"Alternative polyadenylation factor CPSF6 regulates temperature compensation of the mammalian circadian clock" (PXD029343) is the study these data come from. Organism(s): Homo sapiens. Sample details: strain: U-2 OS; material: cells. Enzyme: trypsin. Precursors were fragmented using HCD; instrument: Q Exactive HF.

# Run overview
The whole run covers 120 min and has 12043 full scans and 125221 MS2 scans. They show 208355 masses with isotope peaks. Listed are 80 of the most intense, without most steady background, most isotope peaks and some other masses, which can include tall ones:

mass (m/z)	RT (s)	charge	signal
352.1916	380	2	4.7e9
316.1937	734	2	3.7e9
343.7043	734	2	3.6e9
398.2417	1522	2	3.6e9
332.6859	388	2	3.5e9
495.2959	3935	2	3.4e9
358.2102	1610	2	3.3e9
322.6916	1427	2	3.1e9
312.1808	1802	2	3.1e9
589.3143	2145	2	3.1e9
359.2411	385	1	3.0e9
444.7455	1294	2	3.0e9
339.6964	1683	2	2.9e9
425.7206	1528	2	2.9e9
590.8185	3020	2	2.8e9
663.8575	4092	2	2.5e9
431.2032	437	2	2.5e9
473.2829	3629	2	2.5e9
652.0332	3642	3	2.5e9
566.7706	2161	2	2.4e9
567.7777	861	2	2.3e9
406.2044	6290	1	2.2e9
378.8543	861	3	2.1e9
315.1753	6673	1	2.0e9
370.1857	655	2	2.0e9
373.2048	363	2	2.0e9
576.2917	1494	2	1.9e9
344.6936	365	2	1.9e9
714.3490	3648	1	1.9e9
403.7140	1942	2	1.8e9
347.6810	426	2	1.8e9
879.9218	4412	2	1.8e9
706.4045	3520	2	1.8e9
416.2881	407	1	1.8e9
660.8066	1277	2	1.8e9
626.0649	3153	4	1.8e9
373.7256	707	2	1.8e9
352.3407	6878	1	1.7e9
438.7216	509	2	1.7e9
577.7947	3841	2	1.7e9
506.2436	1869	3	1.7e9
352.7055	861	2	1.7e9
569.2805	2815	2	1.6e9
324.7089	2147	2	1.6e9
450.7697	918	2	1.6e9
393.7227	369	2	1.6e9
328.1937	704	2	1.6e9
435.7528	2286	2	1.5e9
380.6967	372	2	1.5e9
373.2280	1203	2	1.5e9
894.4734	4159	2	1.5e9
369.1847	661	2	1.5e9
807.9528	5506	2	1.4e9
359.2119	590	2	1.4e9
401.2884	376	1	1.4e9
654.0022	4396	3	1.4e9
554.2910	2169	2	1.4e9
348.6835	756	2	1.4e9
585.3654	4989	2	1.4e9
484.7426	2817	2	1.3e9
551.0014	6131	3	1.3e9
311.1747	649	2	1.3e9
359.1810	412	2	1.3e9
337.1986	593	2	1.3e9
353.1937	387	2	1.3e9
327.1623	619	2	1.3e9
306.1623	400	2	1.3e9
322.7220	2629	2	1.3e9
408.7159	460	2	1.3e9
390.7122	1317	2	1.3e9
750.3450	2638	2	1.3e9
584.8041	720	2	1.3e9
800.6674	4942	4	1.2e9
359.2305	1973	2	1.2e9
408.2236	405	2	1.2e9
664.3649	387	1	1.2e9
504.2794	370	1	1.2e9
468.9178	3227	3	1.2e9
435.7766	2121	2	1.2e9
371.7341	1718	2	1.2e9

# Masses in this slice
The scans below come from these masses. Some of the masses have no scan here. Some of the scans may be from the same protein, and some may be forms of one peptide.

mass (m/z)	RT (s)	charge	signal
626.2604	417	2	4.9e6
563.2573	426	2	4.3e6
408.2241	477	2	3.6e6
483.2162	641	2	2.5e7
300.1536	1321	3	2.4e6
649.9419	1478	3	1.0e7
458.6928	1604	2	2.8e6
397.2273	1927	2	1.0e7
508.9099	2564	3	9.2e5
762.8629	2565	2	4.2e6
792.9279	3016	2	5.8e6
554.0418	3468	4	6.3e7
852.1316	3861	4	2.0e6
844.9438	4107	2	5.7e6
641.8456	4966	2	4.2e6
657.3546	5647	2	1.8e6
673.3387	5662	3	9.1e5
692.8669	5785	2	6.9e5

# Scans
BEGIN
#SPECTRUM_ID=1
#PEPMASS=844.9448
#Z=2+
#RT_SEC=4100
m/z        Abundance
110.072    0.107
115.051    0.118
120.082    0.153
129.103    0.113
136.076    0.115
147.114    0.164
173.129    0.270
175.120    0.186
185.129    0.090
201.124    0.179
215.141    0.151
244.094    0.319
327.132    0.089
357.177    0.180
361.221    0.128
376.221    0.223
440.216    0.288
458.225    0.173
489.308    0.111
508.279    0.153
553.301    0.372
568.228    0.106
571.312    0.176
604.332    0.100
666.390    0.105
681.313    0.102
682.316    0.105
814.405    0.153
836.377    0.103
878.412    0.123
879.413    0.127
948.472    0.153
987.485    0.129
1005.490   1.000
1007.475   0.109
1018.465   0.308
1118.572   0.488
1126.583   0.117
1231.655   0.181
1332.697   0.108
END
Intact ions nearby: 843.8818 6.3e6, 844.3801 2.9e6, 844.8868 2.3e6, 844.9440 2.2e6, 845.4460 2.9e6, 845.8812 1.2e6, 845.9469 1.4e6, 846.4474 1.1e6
Fragment annotation: 147.114 [y_1]; 376.221 [y_4]; 489.308 [y_5]; 604.332 [y_6]; 948.472 [y_9]; 1005.490 [y_10]; 1118.572 [y_11]; 1231.655 [y_12]; 1332.697 [y_13]; 115.051 [b_2]; 244.094 [b_3]; 357.177 [b_4]; 458.225 [b_5]; 571.312 [b_6]; 129.103 [y_1-H2O]; 201.124 [y_2-NH3]; 987.485 [y_10-H2O]; 440.216 [b_5-H2O]; 553.301 [b_6-H2O]; 666.390 [b_7-H2O]; 215.141 [LT internal]
Peptide matches:
- GGELTLLGTQDDISAAK	0.99

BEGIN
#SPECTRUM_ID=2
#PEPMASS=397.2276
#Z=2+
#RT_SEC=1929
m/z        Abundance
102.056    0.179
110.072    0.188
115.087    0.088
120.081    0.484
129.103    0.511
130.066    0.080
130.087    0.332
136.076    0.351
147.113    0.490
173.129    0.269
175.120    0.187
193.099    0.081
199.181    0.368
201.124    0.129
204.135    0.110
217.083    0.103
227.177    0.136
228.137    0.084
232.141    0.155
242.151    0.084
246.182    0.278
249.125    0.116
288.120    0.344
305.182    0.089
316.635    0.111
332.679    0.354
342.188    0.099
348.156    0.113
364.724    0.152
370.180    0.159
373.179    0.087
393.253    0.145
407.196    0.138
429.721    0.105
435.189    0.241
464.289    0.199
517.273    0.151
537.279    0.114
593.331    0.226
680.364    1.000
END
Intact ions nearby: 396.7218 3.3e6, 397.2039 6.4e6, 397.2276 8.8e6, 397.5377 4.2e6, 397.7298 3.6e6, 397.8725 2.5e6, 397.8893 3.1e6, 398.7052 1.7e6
Fragment annotation: 147.113 [y_1]; 246.182 [y_2]; 393.253 [y_3]; 464.289 [y_4]; 593.331 [y_5]; 680.364 [y_6]; 201.124 [b_2]; 129.103 [y_1-H2O]; 130.087 [y_1-NH3]; 173.129 [a_2]; 217.083 [SE internal]; 288.120 [SEA internal]; 348.156 [EAF internal]; 435.189 [SEAF internal]; 102.056 [E immonium]; 120.081 [F immonium]
Peptide matches:
- ISEAFVK	0.99

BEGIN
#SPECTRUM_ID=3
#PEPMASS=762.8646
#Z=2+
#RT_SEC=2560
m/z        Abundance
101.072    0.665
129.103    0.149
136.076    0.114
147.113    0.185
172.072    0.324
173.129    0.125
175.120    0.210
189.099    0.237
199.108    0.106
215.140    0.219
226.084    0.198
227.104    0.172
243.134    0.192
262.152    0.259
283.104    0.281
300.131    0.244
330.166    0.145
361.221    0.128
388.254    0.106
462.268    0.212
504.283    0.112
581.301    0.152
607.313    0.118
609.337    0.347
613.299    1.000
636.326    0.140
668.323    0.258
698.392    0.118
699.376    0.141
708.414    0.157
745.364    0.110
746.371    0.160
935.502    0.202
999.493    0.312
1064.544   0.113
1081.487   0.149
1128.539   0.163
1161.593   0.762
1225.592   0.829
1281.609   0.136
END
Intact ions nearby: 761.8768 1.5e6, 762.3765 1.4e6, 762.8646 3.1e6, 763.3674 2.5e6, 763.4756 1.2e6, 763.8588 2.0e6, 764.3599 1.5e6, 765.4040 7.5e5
Fragment annotation: 175.120 [y_1]; 262.152 [y_2]; 361.221 [y_3]; 462.268 [y_4]; 609.337 [y_5]; 999.493 [y_9]; 1128.539 [y_10]; 1225.592 [y_11]; 613.299 [y_11^2+]; 172.072 [b_2]; 300.131 [b_3]; 935.502 [y_9-CH4SO]; 1064.544 [y_10-CH4SO]; 1161.593 [y_11-CH4SO]; 581.301 [y_11-CH4SO^2+]; 668.323 [y_12-H2O^2+]; 283.104 [b_3-NH3]; 199.108 [PE-CO internal]; 227.104 [PE internal]; 101.072 [Q immonium]
Peptide matches:
- GNQPEGSM[Oxidation]VFTVSR	0.99

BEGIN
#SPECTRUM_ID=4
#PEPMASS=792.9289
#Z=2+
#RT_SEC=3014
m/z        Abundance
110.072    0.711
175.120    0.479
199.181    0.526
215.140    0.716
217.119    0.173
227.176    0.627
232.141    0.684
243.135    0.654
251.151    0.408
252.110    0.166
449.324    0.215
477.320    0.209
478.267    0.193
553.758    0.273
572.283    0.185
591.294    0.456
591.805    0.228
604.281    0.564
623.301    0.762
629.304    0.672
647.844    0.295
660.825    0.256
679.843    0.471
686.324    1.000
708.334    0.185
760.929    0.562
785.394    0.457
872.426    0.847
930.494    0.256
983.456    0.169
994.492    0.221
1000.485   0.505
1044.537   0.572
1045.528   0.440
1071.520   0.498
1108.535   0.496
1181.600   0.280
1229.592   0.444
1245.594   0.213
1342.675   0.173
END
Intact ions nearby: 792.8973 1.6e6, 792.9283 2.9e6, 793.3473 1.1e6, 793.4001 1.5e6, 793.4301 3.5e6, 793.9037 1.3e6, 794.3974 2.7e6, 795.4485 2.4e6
Fragment annotation: 175.120 [y_1]; 994.492 [y_8]; 1108.535 [y_9]; 1245.594 [y_10]; 623.301 [y_10^2+]; 679.843 [y_11^2+]; 227.176 [b_2]; 477.320 [b_4]; 930.494 [y_8-CH4SO]; 1044.537 [y_9-CH4SO]; 1181.600 [y_10-CH4SO]; 647.844 [y_11-CH4SO^2+]; 199.181 [a_2]; 449.324 [a_4]; 760.929 [precursor-CH4SO^2+]; 110.072 [H immonium]
Peptide matches:
- IILHNTM[Oxidation]ESLLER	0.90

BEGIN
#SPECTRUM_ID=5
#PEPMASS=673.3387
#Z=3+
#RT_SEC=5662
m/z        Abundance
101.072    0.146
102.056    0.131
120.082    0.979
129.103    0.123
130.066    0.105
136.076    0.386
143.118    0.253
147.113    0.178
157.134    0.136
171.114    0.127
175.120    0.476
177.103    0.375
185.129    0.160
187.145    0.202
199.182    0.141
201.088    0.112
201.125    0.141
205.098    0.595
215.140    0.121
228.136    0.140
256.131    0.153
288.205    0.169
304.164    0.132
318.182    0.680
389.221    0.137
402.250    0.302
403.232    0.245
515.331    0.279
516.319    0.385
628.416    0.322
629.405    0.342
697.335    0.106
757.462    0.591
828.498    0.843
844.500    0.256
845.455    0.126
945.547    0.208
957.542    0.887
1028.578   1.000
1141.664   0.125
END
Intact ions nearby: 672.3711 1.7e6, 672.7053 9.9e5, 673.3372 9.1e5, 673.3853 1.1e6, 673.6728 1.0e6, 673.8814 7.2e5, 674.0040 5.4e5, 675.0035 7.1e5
Fragment annotation: 175.120 [y_1]; 304.164 [y_2]; 403.232 [y_3]; 516.319 [y_4]; 629.405 [y_5]; 757.462 [y_6]; 844.500 [y_7]; 945.547 [y_8]; 256.131 [b_3-H2O]; 101.072 [Q immonium]; 102.056 [E immonium]; 120.082 [F immonium]
Peptide matches:
- SSVQEFM[Oxidation]TFTSQLIVER	0.99

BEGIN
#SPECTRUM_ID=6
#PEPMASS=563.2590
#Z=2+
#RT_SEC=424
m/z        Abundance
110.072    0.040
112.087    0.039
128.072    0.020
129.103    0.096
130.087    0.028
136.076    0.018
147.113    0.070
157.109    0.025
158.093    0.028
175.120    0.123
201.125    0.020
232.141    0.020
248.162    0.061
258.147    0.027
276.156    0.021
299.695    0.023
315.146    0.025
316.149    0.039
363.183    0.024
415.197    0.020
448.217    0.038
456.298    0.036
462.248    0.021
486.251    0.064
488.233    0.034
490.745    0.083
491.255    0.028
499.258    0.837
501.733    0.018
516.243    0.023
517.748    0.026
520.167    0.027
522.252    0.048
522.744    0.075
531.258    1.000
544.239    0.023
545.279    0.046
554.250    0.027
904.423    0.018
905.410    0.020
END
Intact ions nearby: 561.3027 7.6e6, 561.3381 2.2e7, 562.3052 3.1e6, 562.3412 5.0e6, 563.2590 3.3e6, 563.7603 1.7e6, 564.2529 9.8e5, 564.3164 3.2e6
Fragment annotation: 175.120 [y_1]; 415.197 [b_3]; 544.239 [b_4]; 157.109 [y_1-H2O]; 158.093 [y_1-NH3]; 905.410 [y_7-CH4SO]; 516.243 [a_4]; 531.258 [precursor-CH4SO^2+]; 554.250 [precursor-H2O^2+]; 112.087 [R-NH3 immonium]
Peptide matches:
- REEEM[Oxidation]M[Oxidation]IR	0.90

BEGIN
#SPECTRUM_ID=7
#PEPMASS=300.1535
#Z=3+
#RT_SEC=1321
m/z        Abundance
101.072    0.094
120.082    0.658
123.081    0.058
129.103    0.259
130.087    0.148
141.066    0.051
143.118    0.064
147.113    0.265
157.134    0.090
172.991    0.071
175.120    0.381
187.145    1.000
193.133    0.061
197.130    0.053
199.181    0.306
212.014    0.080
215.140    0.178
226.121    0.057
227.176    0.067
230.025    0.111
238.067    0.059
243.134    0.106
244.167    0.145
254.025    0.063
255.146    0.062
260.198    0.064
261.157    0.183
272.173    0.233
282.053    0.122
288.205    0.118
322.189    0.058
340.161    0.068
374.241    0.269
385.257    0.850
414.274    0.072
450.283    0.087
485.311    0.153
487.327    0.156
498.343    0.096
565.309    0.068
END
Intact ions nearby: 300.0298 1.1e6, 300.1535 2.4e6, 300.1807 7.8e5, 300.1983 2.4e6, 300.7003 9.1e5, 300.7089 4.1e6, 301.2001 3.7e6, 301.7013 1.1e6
Fragment annotation: 147.113 [y_1]; 450.283 [y_3]; 565.309 [y_4]; 129.103 [y_1-H2O]; 130.087 [y_1-NH3]; 120.082 [F immonium]
Peptide matches:
- FADDFRK	0.98

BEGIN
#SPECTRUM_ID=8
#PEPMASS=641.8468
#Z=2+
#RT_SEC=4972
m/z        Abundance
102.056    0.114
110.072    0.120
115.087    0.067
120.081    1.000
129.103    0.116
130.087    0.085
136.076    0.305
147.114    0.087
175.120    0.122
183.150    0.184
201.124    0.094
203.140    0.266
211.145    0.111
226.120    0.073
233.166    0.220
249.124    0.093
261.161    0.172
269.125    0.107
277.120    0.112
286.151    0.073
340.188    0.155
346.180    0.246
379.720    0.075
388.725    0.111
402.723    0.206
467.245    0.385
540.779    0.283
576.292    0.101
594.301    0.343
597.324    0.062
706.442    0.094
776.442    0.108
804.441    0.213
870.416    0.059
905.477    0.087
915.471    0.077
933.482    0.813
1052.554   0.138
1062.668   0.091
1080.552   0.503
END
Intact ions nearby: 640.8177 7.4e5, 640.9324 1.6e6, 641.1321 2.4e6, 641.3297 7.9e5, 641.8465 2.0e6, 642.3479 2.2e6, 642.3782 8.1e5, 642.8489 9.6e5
Fragment annotation: 203.140 [y_2]; 286.151 [b_2]; 594.301 [b_5]; 346.180 [b_6^2+]; 804.441 [b_7]; 402.723 [b_7^2+]; 933.482 [b_8]; 467.245 [b_8^2+]; 1080.552 [b_9]; 540.779 [b_9^2+]; 597.324 [b_10^2+]; 269.125 [b_2-NH3]; 576.292 [b_5-H2O]; 915.471 [b_8-H2O]; 102.056 [a_1]; 776.442 [a_7]; 1052.554 [a_9]; 183.150 [PI-CO internal]; 211.145 [PI internal]; 233.166 [FL-CO internal]; 249.124 [EF-CO internal]; 261.161 [FL internal]; 277.120 [EF internal]; 340.188 [PIE internal]; 120.081 [F immonium]
Peptide matches:
- ERPPNPIEFLA	0.99

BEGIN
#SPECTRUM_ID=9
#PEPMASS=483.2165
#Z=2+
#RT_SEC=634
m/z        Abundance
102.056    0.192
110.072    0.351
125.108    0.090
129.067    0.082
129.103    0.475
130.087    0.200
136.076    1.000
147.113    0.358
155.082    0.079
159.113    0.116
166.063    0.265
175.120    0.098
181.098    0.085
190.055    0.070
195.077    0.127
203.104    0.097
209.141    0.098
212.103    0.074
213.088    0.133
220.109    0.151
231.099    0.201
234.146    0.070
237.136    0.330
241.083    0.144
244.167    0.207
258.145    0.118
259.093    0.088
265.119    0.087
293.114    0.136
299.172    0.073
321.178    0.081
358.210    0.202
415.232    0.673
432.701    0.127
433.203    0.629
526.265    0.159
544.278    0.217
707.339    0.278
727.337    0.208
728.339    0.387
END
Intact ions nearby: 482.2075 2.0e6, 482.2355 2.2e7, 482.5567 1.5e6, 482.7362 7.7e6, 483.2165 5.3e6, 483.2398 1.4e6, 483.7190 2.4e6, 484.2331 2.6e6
Fragment annotation: 147.113 [y_1]; 358.210 [y_3]; 415.232 [y_4]; 544.278 [y_5]; 707.339 [y_6]; 259.093 [b_2]; 129.103 [y_1-H2O]; 130.087 [y_1-NH3]; 526.265 [y_5-H2O]; 241.083 [b_2-H2O]; 102.056 [a_1]; 231.099 [a_2]; 155.082 [GP internal]; 212.103 [PN internal]; 265.119 [EY-CO internal]; 293.114 [EY internal]; 136.076 [Y immonium]
Peptide matches:
- EEYEGPNK	0.99

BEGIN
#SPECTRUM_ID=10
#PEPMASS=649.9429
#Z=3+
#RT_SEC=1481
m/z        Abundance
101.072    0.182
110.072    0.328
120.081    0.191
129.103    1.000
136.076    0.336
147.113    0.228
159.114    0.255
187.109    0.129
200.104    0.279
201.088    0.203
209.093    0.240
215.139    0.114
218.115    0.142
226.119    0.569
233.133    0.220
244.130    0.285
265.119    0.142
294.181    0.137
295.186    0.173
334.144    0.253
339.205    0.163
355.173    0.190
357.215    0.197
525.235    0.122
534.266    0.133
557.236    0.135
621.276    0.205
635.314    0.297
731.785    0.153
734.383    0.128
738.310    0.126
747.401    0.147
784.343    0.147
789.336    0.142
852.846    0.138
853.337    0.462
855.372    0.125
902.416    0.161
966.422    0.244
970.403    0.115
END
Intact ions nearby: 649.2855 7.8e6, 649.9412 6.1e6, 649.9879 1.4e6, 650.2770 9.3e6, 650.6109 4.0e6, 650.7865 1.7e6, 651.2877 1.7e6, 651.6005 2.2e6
Fragment annotation: 218.115 [y_2]; 355.173 [y_3]; 621.276 [y_5]; 784.343 [y_6]; 855.372 [y_7]; 970.403 [y_8]; 731.785 [y_12^2+]; 852.846 [y_14^2+]; 244.130 [b_2]; 357.215 [b_3]; 200.104 [y_2-H2O]; 201.088 [y_2-NH3]; 226.119 [b_2-H2O]; 339.205 [b_3-H2O]; 101.072 [Q immonium]; 110.072 [H immonium]; 136.076 [Y immonium]
Peptide matches:
- DKLESEM[Oxidation]EDAYHEHQA	0.99

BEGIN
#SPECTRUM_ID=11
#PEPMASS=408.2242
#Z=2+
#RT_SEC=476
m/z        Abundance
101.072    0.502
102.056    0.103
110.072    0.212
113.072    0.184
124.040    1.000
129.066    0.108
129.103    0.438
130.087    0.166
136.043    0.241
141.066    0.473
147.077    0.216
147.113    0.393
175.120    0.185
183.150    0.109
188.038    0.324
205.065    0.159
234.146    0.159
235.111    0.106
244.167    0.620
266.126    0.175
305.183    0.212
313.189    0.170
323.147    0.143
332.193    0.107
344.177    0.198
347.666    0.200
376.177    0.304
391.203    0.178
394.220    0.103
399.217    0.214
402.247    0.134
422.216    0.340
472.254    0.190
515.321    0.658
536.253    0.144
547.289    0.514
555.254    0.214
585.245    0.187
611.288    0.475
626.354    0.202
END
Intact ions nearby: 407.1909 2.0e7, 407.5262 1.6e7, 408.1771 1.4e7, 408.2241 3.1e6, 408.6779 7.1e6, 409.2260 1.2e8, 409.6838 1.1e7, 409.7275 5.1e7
Fragment annotation: 175.120 [y_1]; 402.247 [y_3]; 101.072 [a_1]; 399.217 [precursor-H2O^2+]; 102.056 [E immonium]
Peptide matches:
- QGEVVQR	0.75

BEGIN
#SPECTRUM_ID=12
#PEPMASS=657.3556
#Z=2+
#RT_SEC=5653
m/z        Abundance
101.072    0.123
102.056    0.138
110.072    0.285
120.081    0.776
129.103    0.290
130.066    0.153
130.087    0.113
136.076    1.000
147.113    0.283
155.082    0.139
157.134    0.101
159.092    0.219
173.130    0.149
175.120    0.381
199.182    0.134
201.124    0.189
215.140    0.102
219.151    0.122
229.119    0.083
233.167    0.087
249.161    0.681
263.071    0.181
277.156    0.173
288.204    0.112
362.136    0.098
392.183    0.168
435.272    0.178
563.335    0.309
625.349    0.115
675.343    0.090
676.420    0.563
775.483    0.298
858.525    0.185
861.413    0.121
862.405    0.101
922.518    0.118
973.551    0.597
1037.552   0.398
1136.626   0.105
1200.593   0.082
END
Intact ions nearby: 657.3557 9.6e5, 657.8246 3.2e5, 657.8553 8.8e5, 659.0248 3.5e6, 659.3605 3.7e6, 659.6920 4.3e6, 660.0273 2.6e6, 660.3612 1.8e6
Fragment annotation: 175.120 [y_1]; 288.204 [y_2]; 435.272 [y_3]; 563.335 [y_4]; 676.420 [y_5]; 775.483 [y_6]; 922.518 [y_7]; 1037.552 [y_8]; 1200.593 [y_9]; 277.156 [b_2]; 392.183 [b_3]; 858.525 [y_7-CH4SO]; 973.551 [y_8-CH4SO]; 861.413 [b_7-H2O]; 862.405 [b_7-NH3]; 249.161 [a_2]; 625.349 [precursor-CH4SO^2+]; 263.071 [DM[Oxidation] internal]; 101.072 [Q immonium]; 120.081 [F immonium]; 136.076 [Y immonium]
Peptide matches:
- LYDM[Oxidation]VLQFLR	0.99

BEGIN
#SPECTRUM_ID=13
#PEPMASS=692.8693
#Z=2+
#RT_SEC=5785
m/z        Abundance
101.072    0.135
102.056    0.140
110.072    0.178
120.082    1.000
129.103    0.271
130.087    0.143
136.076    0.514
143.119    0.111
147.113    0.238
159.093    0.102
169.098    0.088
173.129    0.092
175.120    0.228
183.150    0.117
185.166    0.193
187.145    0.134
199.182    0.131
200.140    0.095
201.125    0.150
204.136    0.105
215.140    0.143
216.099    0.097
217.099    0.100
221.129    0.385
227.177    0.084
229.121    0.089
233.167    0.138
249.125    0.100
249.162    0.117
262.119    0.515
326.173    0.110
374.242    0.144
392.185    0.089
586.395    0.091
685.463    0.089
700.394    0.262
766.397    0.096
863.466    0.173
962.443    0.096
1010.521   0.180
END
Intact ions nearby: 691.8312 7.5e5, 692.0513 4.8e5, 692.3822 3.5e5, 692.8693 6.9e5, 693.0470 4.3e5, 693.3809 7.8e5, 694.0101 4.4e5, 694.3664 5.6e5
Fragment annotation: 147.113 [y_1]; 700.394 [y_6]; 1010.521 [y_8]; 262.119 [b_2]; 129.103 [y_1-H2O]; 130.087 [y_1-NH3]; 199.182 [LI-CO internal]; 201.125 [DL-CO internal]; 227.177 [LI internal]; 229.121 [DL internal]; 326.173 [PDL internal]; 120.082 [F immonium]; 136.076 [Y immonium]
Peptide matches:
- FNIFYPDLIDK	0.80
Further peaks fit a co-eluting peptide: TFYGLHQDFPSVVLVGLGK, charge 3, m/z 693.05; its peaks: 204.136 [y_2]; 249.125 [b_2]; 374.242 [y_4]; 586.395 [y_6]; 685.463 [y_7]; 962.443 [b_8]

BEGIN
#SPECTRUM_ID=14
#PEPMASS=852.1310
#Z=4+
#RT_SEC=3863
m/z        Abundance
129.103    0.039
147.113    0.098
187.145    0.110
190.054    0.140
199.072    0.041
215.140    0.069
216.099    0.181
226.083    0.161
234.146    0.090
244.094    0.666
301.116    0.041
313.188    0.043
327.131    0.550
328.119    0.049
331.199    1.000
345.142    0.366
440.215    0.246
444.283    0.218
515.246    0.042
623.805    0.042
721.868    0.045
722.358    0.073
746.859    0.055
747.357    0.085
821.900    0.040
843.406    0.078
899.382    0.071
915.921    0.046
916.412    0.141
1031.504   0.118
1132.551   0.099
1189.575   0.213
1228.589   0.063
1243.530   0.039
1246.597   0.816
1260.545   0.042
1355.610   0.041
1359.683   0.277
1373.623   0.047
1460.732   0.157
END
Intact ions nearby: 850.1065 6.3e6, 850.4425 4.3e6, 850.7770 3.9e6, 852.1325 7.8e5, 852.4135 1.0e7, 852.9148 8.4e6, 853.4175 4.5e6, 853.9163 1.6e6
Fragment annotation: 915.921 [y_16^2+]; 190.054 [b_1]; 1243.530 [b_21-NH3^2+]
Peptide matches:
- [Acetyl]-M[Oxidation]EPEQM[Oxidation]LEGQTQVAENPHSEYGLTDNVER	0.60

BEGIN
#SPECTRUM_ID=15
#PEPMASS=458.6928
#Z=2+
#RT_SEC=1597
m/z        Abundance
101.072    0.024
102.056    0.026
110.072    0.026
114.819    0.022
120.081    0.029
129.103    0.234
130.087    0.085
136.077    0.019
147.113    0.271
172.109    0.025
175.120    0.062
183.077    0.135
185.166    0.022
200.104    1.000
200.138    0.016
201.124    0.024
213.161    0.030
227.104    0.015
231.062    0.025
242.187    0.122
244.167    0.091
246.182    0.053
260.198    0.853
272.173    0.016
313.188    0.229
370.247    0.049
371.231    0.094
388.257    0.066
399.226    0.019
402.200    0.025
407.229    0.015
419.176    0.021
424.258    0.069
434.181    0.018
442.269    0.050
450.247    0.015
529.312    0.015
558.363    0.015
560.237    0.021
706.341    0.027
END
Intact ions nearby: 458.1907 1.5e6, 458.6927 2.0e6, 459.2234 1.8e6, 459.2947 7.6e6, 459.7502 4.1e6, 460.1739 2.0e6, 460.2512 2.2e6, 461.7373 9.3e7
Fragment annotation: none
Peptide matches: no confident match

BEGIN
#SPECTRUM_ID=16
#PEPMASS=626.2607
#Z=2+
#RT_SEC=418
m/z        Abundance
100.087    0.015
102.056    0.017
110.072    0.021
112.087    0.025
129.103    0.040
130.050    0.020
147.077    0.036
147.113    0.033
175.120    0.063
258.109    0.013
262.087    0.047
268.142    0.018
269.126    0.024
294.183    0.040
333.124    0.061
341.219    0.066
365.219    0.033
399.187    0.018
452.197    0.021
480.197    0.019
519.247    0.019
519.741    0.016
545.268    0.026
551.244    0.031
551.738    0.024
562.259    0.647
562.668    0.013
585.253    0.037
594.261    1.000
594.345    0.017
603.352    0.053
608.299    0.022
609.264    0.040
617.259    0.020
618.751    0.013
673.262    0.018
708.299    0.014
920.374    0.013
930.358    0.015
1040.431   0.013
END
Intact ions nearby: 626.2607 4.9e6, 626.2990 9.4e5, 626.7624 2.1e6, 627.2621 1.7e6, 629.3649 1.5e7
Fragment annotation: 175.120 [y_1]; 708.299 [y_5]; 268.142 [b_2]; 673.262 [b_5]; 930.358 [b_7]; 920.374 [y_7-CH4SO]; 609.264 [b_5-CH4SO]; 594.261 [precursor-CH4SO^2+]; 617.259 [precursor-H2O^2+]; 102.056 [E immonium]; 112.087 [R-NH3 immonium]
Peptide matches:
- [Gln->pyro-Glu]-QREM[Oxidation]EEQM[Oxidation]R	0.90

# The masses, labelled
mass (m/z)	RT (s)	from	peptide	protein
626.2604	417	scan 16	[Gln->pyro-Glu]-QREM[Oxidation]EEQM[Oxidation]R	SFPQ
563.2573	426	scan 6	REEEM[Oxidation]M[Oxidation]IR	SFPQ
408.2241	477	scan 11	QGEVVQR (uncertain)	NELFB, if the peptide is right
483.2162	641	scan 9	EEYEGPNK	SFPQ
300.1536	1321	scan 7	FADDFRK	DTX3L
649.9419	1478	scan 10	DKLESEM[Oxidation]EDAYHEHQA	SFPQ
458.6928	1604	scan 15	not assigned	-
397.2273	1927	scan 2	ISEAFVK	DTX3L
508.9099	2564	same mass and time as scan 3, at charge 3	GNQPEGSM[Oxidation]VFTVSR	DTX3L
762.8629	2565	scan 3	GNQPEGSM[Oxidation]VFTVSR	DTX3L
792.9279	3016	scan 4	IILHNTM[Oxidation]ESLLER	YKT6
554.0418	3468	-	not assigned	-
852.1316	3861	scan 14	[Acetyl]-M[Oxidation]EPEQM[Oxidation]LEGQTQVAENPHSEYGLTDNVER (uncertain)	DPY30, if the peptide is right
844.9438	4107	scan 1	GGELTLLGTQDDISAAK	DTX3L
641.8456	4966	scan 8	ERPPNPIEFLA	DPY30
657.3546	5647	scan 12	LYDM[Oxidation]VLQFLR	NELFB
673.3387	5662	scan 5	SSVQEFM[Oxidation]TFTSQLIVER	YKT6
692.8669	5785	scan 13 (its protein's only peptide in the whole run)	FNIFYPDLIDK (uncertain)	CACTIN, if the peptide is right (rests on one peptide)

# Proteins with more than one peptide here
- Scans 1, 2, 3 and 7: 4 peptides of E3 ubiquitin-protein ligase DTX3L (DTX3L, Q8TDB6). These scans cover residues 338-354, 357-363, 470-476 and 608-621 of its 740 residues.
- Scans 4 and 5: 2 peptides of Synaptobrevin homolog YKT6 (YKT6, O15498). These scans cover residues 34-50 and 151-163 of its 198 residues.
- Scans 6, 9, 10 and 16: 4 peptides of Splicing factor, proline- and glutamine-rich (SFPQ, P23246). These scans cover residues 517-532, 574-590 and 696-703 of its 707 residues.